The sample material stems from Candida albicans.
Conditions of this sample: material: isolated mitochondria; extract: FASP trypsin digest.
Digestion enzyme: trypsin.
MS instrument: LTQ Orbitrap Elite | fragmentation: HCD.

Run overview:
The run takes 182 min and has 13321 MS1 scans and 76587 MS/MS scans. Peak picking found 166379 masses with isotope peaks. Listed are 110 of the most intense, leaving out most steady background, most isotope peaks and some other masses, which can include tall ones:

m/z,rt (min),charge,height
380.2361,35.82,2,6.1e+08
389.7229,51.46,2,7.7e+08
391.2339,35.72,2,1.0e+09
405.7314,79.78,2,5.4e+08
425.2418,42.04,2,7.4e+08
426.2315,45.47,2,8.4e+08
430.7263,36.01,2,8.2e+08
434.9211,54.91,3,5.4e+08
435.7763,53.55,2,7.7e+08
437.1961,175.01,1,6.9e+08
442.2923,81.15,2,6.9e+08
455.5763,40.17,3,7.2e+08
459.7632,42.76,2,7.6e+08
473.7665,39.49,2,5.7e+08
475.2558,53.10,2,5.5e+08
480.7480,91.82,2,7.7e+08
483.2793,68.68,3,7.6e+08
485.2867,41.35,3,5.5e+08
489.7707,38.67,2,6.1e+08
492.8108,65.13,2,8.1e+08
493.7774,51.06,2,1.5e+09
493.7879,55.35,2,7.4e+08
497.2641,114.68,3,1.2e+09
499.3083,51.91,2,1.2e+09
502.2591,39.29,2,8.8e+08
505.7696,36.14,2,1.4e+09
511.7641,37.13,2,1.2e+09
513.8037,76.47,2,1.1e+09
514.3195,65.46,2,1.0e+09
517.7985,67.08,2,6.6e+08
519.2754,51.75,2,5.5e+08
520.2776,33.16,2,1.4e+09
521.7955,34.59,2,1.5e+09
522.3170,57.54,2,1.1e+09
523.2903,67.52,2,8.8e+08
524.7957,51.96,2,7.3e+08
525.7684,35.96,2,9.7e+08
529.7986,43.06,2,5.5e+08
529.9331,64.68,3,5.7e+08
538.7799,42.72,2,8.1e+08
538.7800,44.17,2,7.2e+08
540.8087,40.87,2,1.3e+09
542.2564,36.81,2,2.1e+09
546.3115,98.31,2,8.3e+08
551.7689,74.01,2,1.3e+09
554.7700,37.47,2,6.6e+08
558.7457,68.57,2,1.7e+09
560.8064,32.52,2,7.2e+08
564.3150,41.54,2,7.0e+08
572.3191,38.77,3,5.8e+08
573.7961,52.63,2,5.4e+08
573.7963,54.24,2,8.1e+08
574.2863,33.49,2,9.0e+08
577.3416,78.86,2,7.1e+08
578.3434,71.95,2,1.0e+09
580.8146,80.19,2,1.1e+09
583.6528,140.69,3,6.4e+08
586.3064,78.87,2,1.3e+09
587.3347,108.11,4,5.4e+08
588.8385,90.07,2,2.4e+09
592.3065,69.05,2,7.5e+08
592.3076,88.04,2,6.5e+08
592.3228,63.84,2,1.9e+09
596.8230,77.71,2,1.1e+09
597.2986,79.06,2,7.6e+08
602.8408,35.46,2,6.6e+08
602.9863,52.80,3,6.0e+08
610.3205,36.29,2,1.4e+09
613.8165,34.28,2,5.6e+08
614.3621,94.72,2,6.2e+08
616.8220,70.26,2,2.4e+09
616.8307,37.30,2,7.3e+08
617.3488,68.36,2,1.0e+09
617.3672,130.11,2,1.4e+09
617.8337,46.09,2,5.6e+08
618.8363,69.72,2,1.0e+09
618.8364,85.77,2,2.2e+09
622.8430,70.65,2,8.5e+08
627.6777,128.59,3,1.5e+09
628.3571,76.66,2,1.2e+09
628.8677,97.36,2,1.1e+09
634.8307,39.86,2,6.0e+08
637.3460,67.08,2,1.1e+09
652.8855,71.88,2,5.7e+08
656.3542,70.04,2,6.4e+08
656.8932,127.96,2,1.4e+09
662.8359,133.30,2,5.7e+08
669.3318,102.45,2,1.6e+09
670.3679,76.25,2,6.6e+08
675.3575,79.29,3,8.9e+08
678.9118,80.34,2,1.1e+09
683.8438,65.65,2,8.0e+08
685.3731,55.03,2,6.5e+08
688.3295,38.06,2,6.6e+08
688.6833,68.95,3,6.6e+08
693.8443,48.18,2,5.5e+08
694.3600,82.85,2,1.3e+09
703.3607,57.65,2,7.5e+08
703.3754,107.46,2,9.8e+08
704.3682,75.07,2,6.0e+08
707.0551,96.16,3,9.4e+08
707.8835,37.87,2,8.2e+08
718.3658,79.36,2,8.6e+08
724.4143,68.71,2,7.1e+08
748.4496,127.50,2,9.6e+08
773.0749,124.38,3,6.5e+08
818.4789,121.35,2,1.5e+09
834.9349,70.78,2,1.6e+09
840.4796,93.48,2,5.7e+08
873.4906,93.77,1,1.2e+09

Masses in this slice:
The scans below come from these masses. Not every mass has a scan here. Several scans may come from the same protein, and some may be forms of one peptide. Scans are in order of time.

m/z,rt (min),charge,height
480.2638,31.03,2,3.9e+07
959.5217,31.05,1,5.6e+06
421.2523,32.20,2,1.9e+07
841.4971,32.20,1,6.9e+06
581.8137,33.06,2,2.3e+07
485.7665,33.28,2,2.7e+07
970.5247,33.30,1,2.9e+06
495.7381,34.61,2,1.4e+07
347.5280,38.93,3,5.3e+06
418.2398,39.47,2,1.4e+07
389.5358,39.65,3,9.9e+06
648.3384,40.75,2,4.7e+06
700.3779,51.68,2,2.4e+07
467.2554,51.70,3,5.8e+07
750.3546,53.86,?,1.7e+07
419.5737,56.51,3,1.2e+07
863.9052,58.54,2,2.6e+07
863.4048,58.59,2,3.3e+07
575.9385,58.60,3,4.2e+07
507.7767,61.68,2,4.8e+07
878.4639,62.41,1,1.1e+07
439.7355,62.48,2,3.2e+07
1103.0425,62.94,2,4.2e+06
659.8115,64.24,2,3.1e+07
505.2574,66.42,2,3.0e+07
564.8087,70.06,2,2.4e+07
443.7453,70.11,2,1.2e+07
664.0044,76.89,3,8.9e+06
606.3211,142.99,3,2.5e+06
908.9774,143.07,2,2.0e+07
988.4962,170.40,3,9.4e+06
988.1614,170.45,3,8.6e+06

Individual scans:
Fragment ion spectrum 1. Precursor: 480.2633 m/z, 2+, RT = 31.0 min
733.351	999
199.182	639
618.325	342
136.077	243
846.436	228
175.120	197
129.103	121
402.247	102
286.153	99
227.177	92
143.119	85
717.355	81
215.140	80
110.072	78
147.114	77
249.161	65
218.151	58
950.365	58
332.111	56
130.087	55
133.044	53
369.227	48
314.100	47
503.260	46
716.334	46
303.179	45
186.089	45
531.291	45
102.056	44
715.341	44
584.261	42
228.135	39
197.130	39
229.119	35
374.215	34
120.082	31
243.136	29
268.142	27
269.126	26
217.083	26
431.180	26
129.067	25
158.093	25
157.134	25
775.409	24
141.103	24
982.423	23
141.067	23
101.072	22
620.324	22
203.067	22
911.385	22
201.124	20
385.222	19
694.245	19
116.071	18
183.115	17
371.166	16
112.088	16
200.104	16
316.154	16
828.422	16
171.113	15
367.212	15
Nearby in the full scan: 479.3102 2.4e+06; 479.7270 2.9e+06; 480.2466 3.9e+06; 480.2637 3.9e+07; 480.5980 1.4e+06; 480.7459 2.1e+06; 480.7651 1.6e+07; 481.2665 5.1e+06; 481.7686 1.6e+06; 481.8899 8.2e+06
ID: IIDSEVQR (confident, 99%)
Annotation: imm. Q at 101.072 | imm. E at 102.056 | imm. R-NH3 at 112.088 | y1-NH3+ at 158.093 | y1+ at 175.120 | a2+ at 199.182 | int. ID-CO at 201.124 | int. DS at 203.067 | int. SE at 217.083 | b2+ at 227.177 | int. VQ at 228.135 | int. ID at 229.119 | y2-NH3+ at 286.153 | y2+ at 303.179 | int. DSE-H2O at 314.100 | int. IDS at 316.154 | int. DSE at 332.111 | y3-NH3+ at 385.222 | y3+ at 402.247 | int. DSEV at 431.180 | y4+ at 531.291 | y5+ at 618.325 | y6-H2O+ at 715.341 | y6+ at 733.351 | y7-H2O+ at 828.422 | y7+ at 846.436

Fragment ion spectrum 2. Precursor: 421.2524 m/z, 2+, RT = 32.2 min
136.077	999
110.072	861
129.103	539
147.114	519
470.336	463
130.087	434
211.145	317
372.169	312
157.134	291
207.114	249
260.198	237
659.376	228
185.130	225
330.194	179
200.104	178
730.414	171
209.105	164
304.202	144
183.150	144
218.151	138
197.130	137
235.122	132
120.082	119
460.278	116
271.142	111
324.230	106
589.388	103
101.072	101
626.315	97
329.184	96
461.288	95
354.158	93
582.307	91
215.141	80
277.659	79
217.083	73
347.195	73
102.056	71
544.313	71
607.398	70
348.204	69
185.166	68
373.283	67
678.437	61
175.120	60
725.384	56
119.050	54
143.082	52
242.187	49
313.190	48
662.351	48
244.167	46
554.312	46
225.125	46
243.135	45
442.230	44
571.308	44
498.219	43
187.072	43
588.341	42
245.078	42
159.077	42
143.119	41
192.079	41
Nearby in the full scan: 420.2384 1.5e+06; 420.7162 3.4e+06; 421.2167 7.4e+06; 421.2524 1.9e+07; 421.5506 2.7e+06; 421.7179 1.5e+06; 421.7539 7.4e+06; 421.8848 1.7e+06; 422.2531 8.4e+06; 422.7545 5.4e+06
ID: YAHPLLK (confident, 99%)
Annotation: imm. H at 110.072 | y1-H2O+ at 129.103 | y1-NH3+ at 130.087 | imm. Y at 136.077 | y1+ at 147.114 | int. PL-CO at 183.150 | a2+ at 207.114 | int. AH at 209.105 | int. PL at 211.145 | int. HP at 235.122 | y2-H2O+ at 242.187 | y2+ at 260.198 | y5++ at 304.202 | int. PLL at 324.230 | int. HPL at 348.204 | b3-H2O+ at 354.158 | b3+ at 372.169 | y3+ at 373.283 | int. HPLL at 461.288 | y4+ at 470.336 | a5+ at 554.312 | b5+ at 582.307 | y5+ at 607.398 | y6+ at 678.437

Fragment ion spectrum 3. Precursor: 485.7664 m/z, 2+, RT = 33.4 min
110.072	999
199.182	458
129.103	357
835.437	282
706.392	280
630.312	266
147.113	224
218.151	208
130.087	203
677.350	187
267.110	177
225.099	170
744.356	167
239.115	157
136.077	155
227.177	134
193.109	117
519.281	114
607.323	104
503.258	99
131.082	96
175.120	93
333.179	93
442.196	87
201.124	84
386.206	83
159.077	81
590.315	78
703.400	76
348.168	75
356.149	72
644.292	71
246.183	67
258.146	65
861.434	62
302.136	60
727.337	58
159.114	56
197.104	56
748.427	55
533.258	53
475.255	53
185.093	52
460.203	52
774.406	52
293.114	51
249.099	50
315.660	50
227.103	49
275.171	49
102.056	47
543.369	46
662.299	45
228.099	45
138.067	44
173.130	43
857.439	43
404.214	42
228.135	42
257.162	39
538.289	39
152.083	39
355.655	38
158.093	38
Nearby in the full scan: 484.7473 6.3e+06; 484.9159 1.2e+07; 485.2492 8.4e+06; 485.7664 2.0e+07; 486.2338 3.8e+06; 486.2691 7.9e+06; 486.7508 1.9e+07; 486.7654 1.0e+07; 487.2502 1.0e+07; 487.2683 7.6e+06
ID: LLNPEEQK (confident, 99%)
Annotation: imm. E at 102.056 | y1-H2O+ at 129.103 | y1-NH3+ at 130.087 | y1+ at 147.113 | a2+ at 199.182 | b2+ at 227.177 | y2-H2O+ at 257.162 | y2-NH3+ at 258.146 | y2+ at 275.171 | y5++ at 315.660 | int. PEE at 356.149 | y3-H2O+ at 386.206 | y3+ at 404.214 | y4+ at 533.258 | y5+ at 630.312 | y6-NH3+ at 727.337 | y6+ at 744.356 | y7+ at 857.439
Probably mixed in: TTKDDTISASVDAK, charge 3, m/z 484.58; its peaks: y2+ at 218.151 | y3+ at 333.179 | y5+ at 519.281 | y6+ at 590.315 | b6+ at 662.299 | y7+ at 677.350

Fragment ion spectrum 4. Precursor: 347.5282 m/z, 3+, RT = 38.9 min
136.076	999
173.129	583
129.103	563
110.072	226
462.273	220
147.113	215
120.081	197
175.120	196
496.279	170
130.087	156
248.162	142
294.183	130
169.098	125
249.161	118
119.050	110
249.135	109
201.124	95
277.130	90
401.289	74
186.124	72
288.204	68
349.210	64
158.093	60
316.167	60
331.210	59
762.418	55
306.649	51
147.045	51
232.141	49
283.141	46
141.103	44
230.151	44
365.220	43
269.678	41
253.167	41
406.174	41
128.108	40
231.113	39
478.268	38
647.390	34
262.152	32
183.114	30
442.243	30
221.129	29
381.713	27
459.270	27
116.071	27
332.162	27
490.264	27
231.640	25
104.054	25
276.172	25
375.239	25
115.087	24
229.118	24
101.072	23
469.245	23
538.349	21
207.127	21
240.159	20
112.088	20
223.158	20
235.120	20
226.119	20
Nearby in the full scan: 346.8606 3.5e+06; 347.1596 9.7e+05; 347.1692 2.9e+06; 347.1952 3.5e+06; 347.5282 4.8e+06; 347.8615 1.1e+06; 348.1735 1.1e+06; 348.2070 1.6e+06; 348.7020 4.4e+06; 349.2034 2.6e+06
ID: YLDGKPAFK at M+2 (confident, 99%)
Annotation: imm. F at 120.081 | y1-H2O+ at 129.103 | y1-NH3+ at 130.087 | imm. Y at 136.076 | y1+ at 147.113 | y3++ at 183.114 | y4++ at 231.640 | a2+ at 249.161 | y2-H2O+ at 276.172 | y2+ at 294.183 | int. PAF at 316.167 | y3+ at 365.220 | y7++ at 381.713 | y4+ at 462.273 | y6+ at 647.390 | y7+ at 762.418

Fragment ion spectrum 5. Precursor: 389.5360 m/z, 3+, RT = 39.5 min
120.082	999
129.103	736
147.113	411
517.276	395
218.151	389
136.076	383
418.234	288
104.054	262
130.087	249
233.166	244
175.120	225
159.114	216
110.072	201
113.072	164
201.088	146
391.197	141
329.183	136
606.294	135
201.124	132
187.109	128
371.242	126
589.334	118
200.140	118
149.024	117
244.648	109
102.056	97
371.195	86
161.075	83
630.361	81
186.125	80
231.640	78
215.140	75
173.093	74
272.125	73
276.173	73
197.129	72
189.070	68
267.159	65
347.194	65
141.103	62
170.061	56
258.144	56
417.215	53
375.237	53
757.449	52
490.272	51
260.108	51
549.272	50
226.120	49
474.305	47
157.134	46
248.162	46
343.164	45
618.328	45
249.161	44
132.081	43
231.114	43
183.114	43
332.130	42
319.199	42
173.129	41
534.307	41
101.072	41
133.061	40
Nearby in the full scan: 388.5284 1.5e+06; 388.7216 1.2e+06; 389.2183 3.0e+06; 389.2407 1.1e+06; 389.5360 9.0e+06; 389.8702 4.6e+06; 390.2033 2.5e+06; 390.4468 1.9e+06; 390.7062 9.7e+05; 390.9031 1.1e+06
ID: FKDVAGMAEAK (confident, 99%)
Annotation: imm. E at 102.056 | imm. M at 104.054 | imm. F at 120.082 | y1-H2O+ at 129.103 | y1-NH3+ at 130.087 | y1+ at 147.113 | y2-H2O+ at 200.140 | y2-NH3+ at 201.124 | y2+ at 218.151 | int. AGM at 260.108 | int. AEA at 272.125 | b2+ at 276.173 | y3-H2O+ at 329.183 | int. MAE at 332.130 | int. DVAG at 343.164 | y3+ at 347.194 | b3+ at 391.197 | y4+ at 418.234 | b4+ at 490.272 | y5+ at 549.272 | y6+ at 606.294 | b6+ at 618.328

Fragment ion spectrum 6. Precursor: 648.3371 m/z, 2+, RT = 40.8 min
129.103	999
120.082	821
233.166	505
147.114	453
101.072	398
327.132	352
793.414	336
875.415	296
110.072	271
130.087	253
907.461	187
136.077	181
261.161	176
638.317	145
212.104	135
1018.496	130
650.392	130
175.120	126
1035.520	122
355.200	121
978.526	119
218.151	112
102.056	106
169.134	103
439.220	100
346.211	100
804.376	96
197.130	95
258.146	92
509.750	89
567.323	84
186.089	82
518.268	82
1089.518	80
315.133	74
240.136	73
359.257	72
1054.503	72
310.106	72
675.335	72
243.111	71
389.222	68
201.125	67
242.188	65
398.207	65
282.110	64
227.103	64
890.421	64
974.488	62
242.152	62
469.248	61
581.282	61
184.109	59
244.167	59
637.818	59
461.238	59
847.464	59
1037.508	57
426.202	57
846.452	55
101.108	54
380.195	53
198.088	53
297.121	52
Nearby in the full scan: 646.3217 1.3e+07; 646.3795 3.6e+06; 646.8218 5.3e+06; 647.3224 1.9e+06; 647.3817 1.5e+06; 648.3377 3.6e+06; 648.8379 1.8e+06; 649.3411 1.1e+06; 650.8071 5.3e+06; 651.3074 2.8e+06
ID: FLQNPEKYEK (confident, 99%)
Annotation: imm. Q at 101.072 | imm. K at 101.108 | imm. E at 102.056 | imm. F at 120.082 | y1-H2O+ at 129.103 | y1-NH3+ at 130.087 | imm. Y at 136.077 | y1+ at 147.114 | a2+ at 233.166 | y2-H2O+ at 258.146 | b2+ at 261.161 | int. PEK at 355.200 | b3+ at 389.222 | y3+ at 439.220 | int. NPEK at 469.248 | y8-NH3++ at 509.750 | y8++ at 518.268 | y4+ at 567.323 | y6+ at 793.414 | y7-NH3+ at 890.421 | y7+ at 907.461 | y8-NH3+ at 1018.496 | y8+ at 1035.520

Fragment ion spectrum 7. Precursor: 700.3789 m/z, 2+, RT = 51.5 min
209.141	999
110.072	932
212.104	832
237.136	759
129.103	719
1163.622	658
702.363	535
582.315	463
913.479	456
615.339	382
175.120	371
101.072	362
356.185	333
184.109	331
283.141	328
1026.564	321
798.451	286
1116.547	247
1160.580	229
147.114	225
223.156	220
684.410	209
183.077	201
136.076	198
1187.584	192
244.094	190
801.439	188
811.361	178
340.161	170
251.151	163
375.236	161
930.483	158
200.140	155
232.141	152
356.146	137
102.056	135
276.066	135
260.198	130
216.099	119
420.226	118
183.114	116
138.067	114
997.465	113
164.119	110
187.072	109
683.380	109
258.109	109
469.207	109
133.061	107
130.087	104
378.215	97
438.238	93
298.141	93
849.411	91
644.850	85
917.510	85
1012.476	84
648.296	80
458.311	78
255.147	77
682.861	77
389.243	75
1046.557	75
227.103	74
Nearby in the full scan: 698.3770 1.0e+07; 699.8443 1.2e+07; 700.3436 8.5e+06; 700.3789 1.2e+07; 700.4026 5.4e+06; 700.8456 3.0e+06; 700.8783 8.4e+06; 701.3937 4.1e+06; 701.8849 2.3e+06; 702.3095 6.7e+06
ID: HVHIDNPELLGR (confident, 99%)
Annotation: imm. E at 102.056 | imm. H at 110.072 | y1+ at 175.120 | a2+ at 209.141 | y2+ at 232.141 | b2+ at 237.136 | b3-H2O+ at 356.185 | y4+ at 458.311 | y10++ at 582.315 | y6+ at 684.410 | y7+ at 798.451 | y8+ at 913.479 | y9+ at 1026.564 | y10+ at 1163.622

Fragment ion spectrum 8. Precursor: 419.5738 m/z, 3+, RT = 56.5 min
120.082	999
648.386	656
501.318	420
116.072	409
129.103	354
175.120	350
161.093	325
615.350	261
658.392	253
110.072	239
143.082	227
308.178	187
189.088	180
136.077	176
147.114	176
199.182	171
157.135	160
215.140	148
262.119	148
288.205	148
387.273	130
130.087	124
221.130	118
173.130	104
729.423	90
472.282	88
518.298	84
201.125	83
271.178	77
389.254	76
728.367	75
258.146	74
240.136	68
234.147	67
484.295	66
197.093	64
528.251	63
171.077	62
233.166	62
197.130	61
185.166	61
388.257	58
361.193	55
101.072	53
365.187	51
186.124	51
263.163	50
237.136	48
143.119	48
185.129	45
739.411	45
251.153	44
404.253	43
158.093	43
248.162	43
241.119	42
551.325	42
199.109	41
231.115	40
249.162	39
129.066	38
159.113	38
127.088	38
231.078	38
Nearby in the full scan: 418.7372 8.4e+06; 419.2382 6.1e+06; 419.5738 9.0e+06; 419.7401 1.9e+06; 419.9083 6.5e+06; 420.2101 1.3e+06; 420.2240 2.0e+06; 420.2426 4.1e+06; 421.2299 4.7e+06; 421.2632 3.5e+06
ID: KEIFDVHLQK (confident, 99%)
Annotation: imm. Q at 101.072 | imm. H at 110.072 | imm. F at 120.082 | y1-H2O+ at 129.103 | y1-NH3+ at 130.087 | y1+ at 147.114 | b2-H2O+ at 240.136 | b2-NH3+ at 241.119 | b2+ at 258.146 | y4++ at 263.163 | y3+ at 388.257 | b4+ at 518.298 | y6+ at 739.411

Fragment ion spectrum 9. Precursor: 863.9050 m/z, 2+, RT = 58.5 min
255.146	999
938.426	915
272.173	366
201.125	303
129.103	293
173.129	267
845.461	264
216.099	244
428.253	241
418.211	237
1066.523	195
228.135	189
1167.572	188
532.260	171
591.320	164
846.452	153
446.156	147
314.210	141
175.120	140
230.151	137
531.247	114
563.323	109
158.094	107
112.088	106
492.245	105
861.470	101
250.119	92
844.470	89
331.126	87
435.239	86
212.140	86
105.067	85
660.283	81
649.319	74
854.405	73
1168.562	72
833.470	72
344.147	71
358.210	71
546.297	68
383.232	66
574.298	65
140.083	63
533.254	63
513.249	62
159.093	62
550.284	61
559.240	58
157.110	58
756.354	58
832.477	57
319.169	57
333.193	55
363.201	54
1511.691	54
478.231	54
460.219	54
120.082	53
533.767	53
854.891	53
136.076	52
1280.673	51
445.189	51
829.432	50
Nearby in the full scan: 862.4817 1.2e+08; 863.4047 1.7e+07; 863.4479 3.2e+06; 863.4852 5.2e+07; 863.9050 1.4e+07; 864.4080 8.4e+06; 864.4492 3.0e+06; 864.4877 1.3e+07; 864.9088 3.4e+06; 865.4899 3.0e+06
ID: SQDDLTKPFSDETSR at M+1 (confident, 99%)
Annotation: imm. R-NH3 at 112.088 | imm. F at 120.082 | y1-H2O+ at 157.110 | y1-NH3+ at 158.094 | y1+ at 175.120 | b2+ at 216.099 | b3+ at 331.126 | int. DDL at 344.147 | y3+ at 363.201 | b4+ at 446.156 | y4+ at 492.245 | a5+ at 531.247 | y9++ at 533.767 | b5+ at 559.240 | b6+ at 660.283 | precursor-H2O++ at 854.405 | precursor-NH3++ at 854.891 | y8+ at 938.426 | y9+ at 1066.523 | y10+ at 1167.572

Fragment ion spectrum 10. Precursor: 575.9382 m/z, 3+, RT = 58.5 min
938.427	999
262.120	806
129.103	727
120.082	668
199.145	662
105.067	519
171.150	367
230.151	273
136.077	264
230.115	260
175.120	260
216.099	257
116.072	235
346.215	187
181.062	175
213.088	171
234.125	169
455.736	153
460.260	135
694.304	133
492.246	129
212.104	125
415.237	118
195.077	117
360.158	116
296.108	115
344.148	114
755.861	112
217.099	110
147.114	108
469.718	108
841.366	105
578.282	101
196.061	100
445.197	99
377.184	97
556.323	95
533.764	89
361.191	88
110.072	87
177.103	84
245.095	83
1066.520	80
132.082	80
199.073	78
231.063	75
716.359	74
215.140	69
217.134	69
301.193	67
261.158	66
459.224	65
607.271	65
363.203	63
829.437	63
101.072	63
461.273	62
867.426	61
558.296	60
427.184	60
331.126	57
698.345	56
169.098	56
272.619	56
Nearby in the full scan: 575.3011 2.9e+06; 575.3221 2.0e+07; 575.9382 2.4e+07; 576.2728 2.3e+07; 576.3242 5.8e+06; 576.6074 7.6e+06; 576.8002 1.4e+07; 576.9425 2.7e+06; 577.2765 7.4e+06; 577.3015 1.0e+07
ID: SQDDLTKPFSDETSR (confident, 99%)
Annotation: imm. Q at 101.072 | imm. F at 120.082 | y1+ at 175.120 | b2-NH3+ at 199.073 | b2+ at 216.099 | b3+ at 331.126 | int. DDL at 344.148 | y3+ at 363.203 | int. DDLT at 445.197 | int. KPFS at 460.260 | y8++ at 469.718 | y4+ at 492.246 | y9++ at 533.764 | y5+ at 607.271 | y6+ at 694.304 | y12++ at 698.345 | y13++ at 755.861 | y7+ at 841.366 | b8-H2O+ at 867.426 | y8+ at 938.427 | y9+ at 1066.520

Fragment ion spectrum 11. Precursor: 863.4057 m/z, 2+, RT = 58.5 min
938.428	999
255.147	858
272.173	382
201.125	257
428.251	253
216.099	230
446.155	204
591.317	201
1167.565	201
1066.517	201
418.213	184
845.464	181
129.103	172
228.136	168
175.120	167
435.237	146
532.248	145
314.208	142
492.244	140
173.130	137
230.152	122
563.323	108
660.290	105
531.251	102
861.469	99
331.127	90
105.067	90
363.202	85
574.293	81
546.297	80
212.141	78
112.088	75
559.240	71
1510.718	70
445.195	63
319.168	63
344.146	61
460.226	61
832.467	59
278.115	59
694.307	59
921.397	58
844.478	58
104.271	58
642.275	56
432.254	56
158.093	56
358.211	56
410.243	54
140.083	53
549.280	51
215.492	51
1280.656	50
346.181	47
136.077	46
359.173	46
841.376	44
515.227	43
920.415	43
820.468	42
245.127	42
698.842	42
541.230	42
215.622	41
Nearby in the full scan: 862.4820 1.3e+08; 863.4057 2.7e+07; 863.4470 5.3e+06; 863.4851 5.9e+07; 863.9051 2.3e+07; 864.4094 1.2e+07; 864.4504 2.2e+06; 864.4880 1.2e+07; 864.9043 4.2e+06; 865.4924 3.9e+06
Same neutral mass as scan 10, at another charge and at about the same time. Recurring here: scan 10's b3+, y1+, y3+, y4+, y6+, y7+, y8+ and y9+.
ID: SQDDLTKPFSDETSR (confident, 99%)
Annotation: imm. R-NH3 at 112.088 | y1-NH3+ at 158.093 | y1+ at 175.120 | b2+ at 216.099 | y2-NH3+ at 245.127 | b3+ at 331.127 | int. DDL at 344.146 | y3+ at 363.202 | int. DDLT at 445.195 | b4+ at 446.155 | y4+ at 492.244 | b5-H2O+ at 541.230 | b5+ at 559.240 | b6-H2O+ at 642.275 | b6+ at 660.290 | y6+ at 694.307 | y7+ at 841.376 | y8-H2O+ at 920.415 | y8-NH3+ at 921.397 | y8+ at 938.428 | y9+ at 1066.517 | y10+ at 1167.565 | y11+ at 1280.656 | y13+ at 1510.718

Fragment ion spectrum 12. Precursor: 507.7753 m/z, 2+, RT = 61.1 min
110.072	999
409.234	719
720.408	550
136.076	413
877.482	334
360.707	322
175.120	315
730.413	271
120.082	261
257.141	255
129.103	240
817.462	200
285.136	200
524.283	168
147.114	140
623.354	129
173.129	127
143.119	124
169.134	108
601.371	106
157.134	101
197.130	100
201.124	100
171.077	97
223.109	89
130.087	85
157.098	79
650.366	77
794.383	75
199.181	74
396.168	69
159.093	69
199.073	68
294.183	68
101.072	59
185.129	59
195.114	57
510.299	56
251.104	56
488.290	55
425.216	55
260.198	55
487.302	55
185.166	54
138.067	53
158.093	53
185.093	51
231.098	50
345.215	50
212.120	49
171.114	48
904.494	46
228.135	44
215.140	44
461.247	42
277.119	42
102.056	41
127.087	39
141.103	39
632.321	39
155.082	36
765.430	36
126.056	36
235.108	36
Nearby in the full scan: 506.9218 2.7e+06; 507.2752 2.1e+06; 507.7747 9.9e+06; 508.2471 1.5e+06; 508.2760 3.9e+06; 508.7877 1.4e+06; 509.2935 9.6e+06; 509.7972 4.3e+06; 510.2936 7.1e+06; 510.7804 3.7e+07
ID: HFELAIER (confident, 99%)
Annotation: imm. E at 102.056 | imm. H at 110.072 | imm. F at 120.082 | y1-NH3+ at 158.093 | y1+ at 175.120 | a2+ at 257.141 | b2+ at 285.136 | b3-H2O+ at 396.168 | y4+ at 488.290 | y5+ at 601.371 | y6+ at 730.413 | y7+ at 877.482

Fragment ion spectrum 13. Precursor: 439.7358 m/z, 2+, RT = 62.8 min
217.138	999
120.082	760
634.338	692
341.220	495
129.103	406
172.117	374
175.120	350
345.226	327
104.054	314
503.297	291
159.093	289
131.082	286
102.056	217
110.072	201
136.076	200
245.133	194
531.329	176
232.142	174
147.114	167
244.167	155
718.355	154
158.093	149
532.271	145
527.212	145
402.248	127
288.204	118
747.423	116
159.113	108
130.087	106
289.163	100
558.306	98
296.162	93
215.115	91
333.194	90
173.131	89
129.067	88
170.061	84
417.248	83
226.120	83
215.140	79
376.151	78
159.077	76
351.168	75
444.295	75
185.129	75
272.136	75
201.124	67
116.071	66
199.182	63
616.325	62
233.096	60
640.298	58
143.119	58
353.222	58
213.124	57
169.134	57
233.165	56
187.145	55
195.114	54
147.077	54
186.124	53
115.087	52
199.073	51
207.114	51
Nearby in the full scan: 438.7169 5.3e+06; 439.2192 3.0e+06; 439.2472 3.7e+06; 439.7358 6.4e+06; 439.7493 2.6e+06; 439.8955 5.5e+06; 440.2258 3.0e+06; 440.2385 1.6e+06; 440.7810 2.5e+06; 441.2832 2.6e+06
ID: MIMTLGGR (confident, 99%)
Annotation: imm. M at 104.054 | y1-NH3+ at 158.093 | y1+ at 175.120 | y2-NH3+ at 215.115 | a2+ at 217.138 | y2+ at 232.142 | b2+ at 245.133 | y3-NH3+ at 272.136 | y3+ at 289.163 | y4+ at 402.248 | y5+ at 503.297 | y6-H2O+ at 616.325 | y6+ at 634.338 | y7+ at 747.423

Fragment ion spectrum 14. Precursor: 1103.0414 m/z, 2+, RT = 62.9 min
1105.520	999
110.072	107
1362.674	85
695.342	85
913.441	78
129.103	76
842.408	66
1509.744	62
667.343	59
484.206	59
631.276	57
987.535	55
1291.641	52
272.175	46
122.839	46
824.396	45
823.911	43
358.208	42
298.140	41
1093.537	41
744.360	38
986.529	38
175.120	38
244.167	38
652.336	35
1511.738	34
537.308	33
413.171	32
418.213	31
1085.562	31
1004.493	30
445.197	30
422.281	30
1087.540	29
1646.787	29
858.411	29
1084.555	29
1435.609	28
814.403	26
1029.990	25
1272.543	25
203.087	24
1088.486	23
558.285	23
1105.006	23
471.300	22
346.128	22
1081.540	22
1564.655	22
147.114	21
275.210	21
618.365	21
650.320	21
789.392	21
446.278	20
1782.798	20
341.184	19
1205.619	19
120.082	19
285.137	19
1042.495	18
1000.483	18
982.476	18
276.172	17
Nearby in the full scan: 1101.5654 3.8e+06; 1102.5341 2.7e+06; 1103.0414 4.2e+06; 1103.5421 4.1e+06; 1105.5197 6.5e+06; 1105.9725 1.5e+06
ID: VSEELHFASVTSGAHDDFKK at M+1 (confident, 99%)
Annotation: imm. H at 110.072 | imm. F at 120.082 | y1-H2O+ at 129.103 | y1+ at 147.114 | y2+ at 275.210 | int. FK at 276.172 | int. HF at 285.137 | b3-H2O+ at 298.140 | int. SEE at 346.128 | y3+ at 422.281 | b4+ at 445.197 | y4+ at 537.308 | b5+ at 558.285 | y5+ at 652.336 | a6+ at 667.343 | b6+ at 695.342 | y6+ at 789.392 | y15++ at 823.911 | b7-H2O+ at 824.396 | b7+ at 842.408 | b8+ at 913.441 | b9-H2O+ at 982.476 | b9+ at 1000.483 | y9+ at 1004.493 | b10-H2O+ at 1081.540 | y10-H2O+ at 1087.540 | precursor-H2O++ at 1093.537 | y12+ at 1291.641 | y13+ at 1362.674 | y14+ at 1509.744 | y15+ at 1646.787 | b17+ at 1782.798

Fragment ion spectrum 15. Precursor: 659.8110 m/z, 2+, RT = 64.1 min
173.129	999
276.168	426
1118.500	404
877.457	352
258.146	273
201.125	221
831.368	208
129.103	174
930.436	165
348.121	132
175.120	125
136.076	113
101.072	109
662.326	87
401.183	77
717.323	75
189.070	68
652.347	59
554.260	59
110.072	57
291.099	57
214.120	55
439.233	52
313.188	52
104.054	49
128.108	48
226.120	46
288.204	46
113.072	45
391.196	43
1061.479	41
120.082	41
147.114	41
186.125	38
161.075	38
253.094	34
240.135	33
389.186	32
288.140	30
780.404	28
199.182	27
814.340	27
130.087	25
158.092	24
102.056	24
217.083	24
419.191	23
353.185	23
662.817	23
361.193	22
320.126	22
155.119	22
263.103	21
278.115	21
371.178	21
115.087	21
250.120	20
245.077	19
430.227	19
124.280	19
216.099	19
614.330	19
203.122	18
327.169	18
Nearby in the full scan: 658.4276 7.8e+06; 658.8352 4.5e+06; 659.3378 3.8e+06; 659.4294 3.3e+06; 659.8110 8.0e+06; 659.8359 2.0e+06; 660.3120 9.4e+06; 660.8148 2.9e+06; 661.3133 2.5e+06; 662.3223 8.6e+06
ID: TVGMVNYYDTR (confident, 99%)
Annotation: imm. M at 104.054 | imm. Y at 136.076 | y1-NH3+ at 158.092 | int. GM-CO at 161.075 | a2+ at 173.129 | y1+ at 175.120 | int. VN-CO at 186.125 | int. GM at 189.070 | b2+ at 201.125 | int. VN at 214.120 | int. DT at 217.083 | b3-H2O+ at 240.135 | int. NY-CO at 250.120 | b3+ at 258.146 | y2+ at 276.168 | int. NY at 278.115 | int. VGM at 288.140 | a4+ at 361.193 | b4-H2O+ at 371.178 | b4+ at 389.186 | y3+ at 391.196 | y4+ at 554.260 | y5+ at 717.323 | y6-NH3+ at 814.340 | y6+ at 831.368 | y7+ at 930.436 | y8+ at 1061.479 | y9+ at 1118.500

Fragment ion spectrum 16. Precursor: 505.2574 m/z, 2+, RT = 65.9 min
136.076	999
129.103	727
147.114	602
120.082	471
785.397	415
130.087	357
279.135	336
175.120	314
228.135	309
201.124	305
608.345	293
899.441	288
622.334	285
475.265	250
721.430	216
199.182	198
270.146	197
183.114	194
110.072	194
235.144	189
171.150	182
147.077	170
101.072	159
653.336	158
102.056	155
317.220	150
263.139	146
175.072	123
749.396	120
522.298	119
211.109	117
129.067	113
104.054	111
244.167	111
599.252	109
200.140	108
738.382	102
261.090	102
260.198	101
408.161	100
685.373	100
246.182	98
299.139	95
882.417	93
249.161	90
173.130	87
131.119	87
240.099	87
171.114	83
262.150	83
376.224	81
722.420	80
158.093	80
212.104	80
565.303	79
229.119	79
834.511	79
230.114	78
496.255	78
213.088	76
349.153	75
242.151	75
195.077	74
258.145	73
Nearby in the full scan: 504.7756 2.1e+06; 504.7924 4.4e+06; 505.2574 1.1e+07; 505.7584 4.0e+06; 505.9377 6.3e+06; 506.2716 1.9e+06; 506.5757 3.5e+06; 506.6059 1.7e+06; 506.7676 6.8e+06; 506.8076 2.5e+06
ID: QEVMEFVK (confident, 98%)
Annotation: a1+ at 101.072 | imm. E at 102.056 | imm. M at 104.054 | imm. F at 120.082 | y1-H2O+ at 129.103 | y1-NH3+ at 130.087 | y1+ at 147.114 | a2+ at 230.114 | b2-H2O+ at 240.099 | y2+ at 246.182 | y3-NH3+ at 376.224 | int. MEF at 408.161 | precursor-H2O++ at 496.255 | y4+ at 522.298 | b5-H2O+ at 599.252 | y5+ at 653.336

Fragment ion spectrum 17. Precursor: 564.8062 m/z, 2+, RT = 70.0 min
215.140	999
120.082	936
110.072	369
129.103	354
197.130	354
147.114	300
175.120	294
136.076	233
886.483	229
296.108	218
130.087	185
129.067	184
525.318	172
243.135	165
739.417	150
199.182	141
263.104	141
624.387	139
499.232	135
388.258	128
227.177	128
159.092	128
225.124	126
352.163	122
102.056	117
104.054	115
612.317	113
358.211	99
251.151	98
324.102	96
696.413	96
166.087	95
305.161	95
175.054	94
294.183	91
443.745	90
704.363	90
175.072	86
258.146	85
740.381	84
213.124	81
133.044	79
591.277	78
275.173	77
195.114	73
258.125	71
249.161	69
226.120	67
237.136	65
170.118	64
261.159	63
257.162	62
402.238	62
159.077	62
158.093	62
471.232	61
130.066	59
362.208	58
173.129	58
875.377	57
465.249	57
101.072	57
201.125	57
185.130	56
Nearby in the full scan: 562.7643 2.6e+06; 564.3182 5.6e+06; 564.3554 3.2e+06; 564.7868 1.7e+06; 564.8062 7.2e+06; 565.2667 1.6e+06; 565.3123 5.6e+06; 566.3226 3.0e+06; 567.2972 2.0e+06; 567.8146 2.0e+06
Against scan 8, this peptide measures about 128.10 Da lighter. Shared peaks include scan 8's y1+, y3+ and y6+.
ID: EIFDVHLQK (probable, 90%)
Annotation: imm. Q at 101.072 | a1+ at 102.056 | imm. H at 110.072 | imm. F at 120.082 | y1-H2O+ at 129.103 | y1-NH3+ at 130.087 | y1+ at 147.114 | a2+ at 215.140 | b2-H2O+ at 225.124 | int. VH at 237.136 | b2+ at 243.135 | int. HL at 251.151 | y2-H2O+ at 257.162 | y2-NH3+ at 258.146 | int. IF at 261.159 | int. FD at 263.104 | y2+ at 275.173 | int. DVH at 352.163 | a3+ at 362.208 | y3+ at 388.258 | y7++ at 443.745 | int. DVHL at 465.249 | int. FDVH at 499.232 | y4+ at 525.318 | y5+ at 624.387 | y6+ at 739.417 | y7+ at 886.483

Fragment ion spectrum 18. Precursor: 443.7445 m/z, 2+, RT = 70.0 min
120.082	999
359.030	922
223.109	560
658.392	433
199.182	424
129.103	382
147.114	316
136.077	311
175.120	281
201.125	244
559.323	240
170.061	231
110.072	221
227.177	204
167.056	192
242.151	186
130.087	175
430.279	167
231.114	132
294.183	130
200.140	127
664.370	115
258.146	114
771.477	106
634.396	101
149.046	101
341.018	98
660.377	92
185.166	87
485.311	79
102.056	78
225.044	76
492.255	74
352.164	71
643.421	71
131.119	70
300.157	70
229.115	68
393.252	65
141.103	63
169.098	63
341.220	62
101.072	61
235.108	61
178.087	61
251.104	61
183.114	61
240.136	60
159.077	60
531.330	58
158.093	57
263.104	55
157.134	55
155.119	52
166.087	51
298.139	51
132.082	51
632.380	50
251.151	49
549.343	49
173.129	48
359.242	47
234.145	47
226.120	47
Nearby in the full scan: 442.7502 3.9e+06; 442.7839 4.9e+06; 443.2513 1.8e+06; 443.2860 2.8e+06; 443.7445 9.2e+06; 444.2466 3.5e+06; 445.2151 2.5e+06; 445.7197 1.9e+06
ID: no peptide assigned

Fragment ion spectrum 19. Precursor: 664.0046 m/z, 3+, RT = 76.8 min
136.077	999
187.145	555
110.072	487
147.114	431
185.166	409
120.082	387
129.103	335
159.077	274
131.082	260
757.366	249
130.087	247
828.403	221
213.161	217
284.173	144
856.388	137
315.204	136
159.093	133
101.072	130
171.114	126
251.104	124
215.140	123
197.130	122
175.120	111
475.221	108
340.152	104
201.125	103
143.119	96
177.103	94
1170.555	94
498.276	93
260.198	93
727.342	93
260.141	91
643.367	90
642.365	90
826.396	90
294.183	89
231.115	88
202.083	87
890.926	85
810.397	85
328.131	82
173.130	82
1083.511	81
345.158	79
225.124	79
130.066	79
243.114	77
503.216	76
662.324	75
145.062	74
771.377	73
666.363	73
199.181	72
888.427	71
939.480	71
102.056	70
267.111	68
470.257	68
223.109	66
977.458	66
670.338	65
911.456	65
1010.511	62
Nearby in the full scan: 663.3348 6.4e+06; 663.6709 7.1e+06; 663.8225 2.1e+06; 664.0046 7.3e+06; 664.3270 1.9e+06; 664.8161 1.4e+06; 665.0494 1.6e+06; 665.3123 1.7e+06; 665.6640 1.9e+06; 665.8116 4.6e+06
ID: IVAYHEAGHAIC(cam)GWYLK at M+2 (confident, 99%)
Annotation: imm. E at 102.056 | imm. H at 110.072 | y1-H2O+ at 129.103 | y1-NH3+ at 130.087 | imm. Y at 136.077 | y1+ at 147.114 | imm. W at 159.093 | a2+ at 185.166 | b2+ at 213.161 | y2+ at 260.198 | y5+ at 666.363 | y13++ at 771.377 | y6+ at 826.396 | y15++ at 888.427 | y7+ at 939.480 | y8+ at 1010.511

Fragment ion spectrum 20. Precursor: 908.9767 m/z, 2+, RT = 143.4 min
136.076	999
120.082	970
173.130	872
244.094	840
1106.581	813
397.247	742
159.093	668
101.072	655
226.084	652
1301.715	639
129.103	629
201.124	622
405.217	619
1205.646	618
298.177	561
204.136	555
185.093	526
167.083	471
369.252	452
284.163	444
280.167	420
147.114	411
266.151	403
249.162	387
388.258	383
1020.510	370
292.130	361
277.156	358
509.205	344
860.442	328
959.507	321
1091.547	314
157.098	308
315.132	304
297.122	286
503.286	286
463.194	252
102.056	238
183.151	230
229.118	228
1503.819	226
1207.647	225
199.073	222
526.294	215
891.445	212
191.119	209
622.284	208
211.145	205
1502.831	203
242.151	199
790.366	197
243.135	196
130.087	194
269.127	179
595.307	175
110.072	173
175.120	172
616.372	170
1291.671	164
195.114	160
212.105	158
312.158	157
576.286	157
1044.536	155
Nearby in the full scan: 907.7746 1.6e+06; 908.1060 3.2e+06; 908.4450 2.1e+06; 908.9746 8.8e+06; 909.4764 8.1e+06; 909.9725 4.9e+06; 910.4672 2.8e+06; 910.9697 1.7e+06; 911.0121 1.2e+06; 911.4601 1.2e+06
ID: ENAPSIVFVDEIDAIGK (confident, 99%)
Annotation: a1+ at 102.056 | imm. F at 120.082 | y1-H2O+ at 129.103 | y1-NH3+ at 130.087 | y1+ at 147.114 | y2+ at 204.136 | b2-H2O+ at 226.084 | int. AIG at 242.151 | b2+ at 244.094 | int. PSI-H2O at 280.167 | b3-H2O+ at 297.122 | int. PSI at 298.177 | b3+ at 315.132 | y4+ at 388.258 | int. PSIV at 397.247 | y5+ at 503.286 | y6+ at 616.372 | y8+ at 860.442 | y9+ at 959.507 | y10+ at 1106.581 | y11+ at 1205.646 | y12-NH3+ at 1301.715 | y14+ at 1502.831

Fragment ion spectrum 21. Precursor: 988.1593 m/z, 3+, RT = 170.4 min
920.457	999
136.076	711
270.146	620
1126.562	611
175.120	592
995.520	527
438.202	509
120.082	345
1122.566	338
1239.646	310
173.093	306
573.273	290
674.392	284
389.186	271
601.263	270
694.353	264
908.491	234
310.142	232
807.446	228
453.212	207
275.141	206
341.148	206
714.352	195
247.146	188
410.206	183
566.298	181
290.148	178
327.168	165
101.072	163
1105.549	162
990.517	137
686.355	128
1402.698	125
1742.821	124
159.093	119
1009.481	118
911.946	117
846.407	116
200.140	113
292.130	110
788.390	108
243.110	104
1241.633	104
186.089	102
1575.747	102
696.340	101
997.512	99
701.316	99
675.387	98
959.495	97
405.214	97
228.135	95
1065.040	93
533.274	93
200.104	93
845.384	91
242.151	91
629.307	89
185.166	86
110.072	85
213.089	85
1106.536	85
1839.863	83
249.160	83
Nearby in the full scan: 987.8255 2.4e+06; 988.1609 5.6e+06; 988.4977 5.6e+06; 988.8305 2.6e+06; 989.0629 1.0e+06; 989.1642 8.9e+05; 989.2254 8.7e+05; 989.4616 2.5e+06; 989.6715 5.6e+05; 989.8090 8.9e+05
ID: GQGALGYAQYLPPDQYLMSTLQLYDR at M+1 (confident, 99%)
Annotation: imm. Q at 101.072 | imm. Y at 136.076 | y1+ at 175.120 | b2+ at 186.089 | int. AQ at 200.104 | int. PD at 213.089 | int. LQ at 242.151 | b3+ at 243.110 | y4-NH3++ at 275.141 | y2+ at 290.148 | int. QY at 292.130 | int. PPD at 310.142 | int. PDQ at 341.148 | int. QYL at 405.214 | b5-NH3+ at 410.206 | int. PPDQ at 438.202 | y3+ at 453.212 | y4+ at 566.298 | int. PPDQY at 601.263 | b7-H2O+ at 629.307 | y5+ at 694.353 | int. PPDQYL at 714.352 | y6+ at 807.446 | b9+ at 846.407 | y7+ at 908.491 | y15-NH3++ at 911.946 | y15++ at 920.457 | y8+ at 995.520 | b10+ at 1009.481 | b11-NH3+ at 1105.549 | b11+ at 1122.566 | y9+ at 1126.562 | y10+ at 1239.646

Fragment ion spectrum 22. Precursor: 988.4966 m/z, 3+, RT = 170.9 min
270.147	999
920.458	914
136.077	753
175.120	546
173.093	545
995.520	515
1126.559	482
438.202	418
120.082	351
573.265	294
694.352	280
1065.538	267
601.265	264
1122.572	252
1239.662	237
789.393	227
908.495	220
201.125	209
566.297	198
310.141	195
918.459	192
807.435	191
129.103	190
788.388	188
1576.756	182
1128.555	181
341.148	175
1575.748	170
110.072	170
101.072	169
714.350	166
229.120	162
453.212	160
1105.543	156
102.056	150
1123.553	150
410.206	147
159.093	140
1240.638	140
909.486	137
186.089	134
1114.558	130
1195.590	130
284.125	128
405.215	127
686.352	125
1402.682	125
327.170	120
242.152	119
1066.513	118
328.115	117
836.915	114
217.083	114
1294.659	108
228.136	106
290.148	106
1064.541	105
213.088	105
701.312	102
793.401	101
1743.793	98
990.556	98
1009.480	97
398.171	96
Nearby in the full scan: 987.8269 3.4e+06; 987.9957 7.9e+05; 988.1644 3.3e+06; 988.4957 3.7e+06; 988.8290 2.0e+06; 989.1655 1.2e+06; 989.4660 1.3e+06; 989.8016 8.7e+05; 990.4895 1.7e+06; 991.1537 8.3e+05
ID: GQGALGYAQYLPPDQYLMSTLQLYDR at M+2 (confident, 99%)
Annotation: imm. Q at 101.072 | imm. Y at 136.077 | y1+ at 175.120 | b2+ at 186.089 | int. GAL at 242.152 | y2+ at 290.148 | int. PPD at 310.141 | int. PDQ at 341.148 | int. QYL at 405.215 | b5-NH3+ at 410.206 | int. PPDQ at 438.202 | y3+ at 453.212 | y4+ at 566.297 | int. PPDQY at 601.265 | y5+ at 694.352 | int. PPDQYL at 714.350 | y6+ at 807.435 | y7+ at 908.495 | y15++ at 920.458 | y8+ at 995.520 | b10+ at 1009.480 | b11-NH3+ at 1105.543 | b11+ at 1122.572 | y9+ at 1126.559 | y10+ at 1239.662

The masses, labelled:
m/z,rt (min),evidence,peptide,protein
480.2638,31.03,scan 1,IIDSEVQR,M-AAA protease subunit (Q5AD10)
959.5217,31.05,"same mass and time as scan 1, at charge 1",IIDSEVQR,M-AAA protease subunit (Q5AD10)
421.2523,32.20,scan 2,YAHPLLK,M-AAA protease subunit (Q5AD10)
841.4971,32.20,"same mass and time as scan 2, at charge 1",YAHPLLK,M-AAA protease subunit (Q5AD10)
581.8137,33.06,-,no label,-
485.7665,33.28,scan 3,LLNPEEQK,M-AAA protease subunit (Q5AD10)
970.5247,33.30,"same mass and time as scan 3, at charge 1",LLNPEEQK,M-AAA protease subunit (Q5AD10)
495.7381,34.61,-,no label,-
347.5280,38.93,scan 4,YLDGKPAFK at M+2,M-AAA protease subunit (Q5AD10)
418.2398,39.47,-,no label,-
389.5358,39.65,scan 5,FKDVAGMAEAK,M-AAA protease subunit (Q5AD10)
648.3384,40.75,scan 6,FLQNPEKYEK,M-AAA protease subunit (Q5AD10)
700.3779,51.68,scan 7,HVHIDNPELLGR,M-AAA protease subunit (Q5AD10)
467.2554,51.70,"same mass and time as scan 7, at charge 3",HVHIDNPELLGR,M-AAA protease subunit (Q5AD10)
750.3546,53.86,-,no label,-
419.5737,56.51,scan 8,KEIFDVHLQK,M-AAA protease subunit (Q5AD10)
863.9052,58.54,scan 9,SQDDLTKPFSDETSR at M+1,M-AAA protease subunit (Q5AD10)
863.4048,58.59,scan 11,SQDDLTKPFSDETSR,M-AAA protease subunit (Q5AD10)
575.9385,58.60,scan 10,SQDDLTKPFSDETSR,M-AAA protease subunit (Q5AD10)
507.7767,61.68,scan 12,HFELAIER,M-AAA protease subunit (Q5AD10)
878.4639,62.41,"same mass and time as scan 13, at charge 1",MIMTLGGR,M-AAA protease subunit (Q5AD10)
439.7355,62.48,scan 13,MIMTLGGR,M-AAA protease subunit (Q5AD10)
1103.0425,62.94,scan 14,VSEELHFASVTSGAHDDFKK at M+1,M-AAA protease subunit (Q5AD10)
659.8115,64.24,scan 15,TVGMVNYYDTR,M-AAA protease subunit (Q5AD10)
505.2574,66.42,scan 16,QEVMEFVK,M-AAA protease subunit (Q5AD10)
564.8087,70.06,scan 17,EIFDVHLQK,M-AAA protease subunit (Q5AD10)
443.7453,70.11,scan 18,no label,-
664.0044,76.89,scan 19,IVAYHEAGHAIC(cam)GWYLK at M+2,M-AAA protease subunit (Q5AD10)
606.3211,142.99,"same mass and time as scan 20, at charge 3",ENAPSIVFVDEIDAIGK,M-AAA protease subunit (Q5AD10)
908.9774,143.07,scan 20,ENAPSIVFVDEIDAIGK,M-AAA protease subunit (Q5AD10)
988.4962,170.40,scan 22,GQGALGYAQYLPPDQYLMSTLQLYDR at M+2,M-AAA protease subunit (Q5AD10)
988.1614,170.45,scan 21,GQGALGYAQYLPPDQYLMSTLQLYDR at M+1,M-AAA protease subunit (Q5AD10)

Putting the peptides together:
- Scans 1, 2, 3, 4, 5, 6, 7, 8, 9, 10, 11, 12, 13, 14, 15, 16, 17, 19, 20, 21 and 22: 18 peptides of M-AAA protease subunit (CAALFM_C200700WA, Q5AD10). These scans cover residues 372-400, 463-479, 538-559, 609-616, 627-658, 665-718, 735-768 and 825-833 of its 846 residues.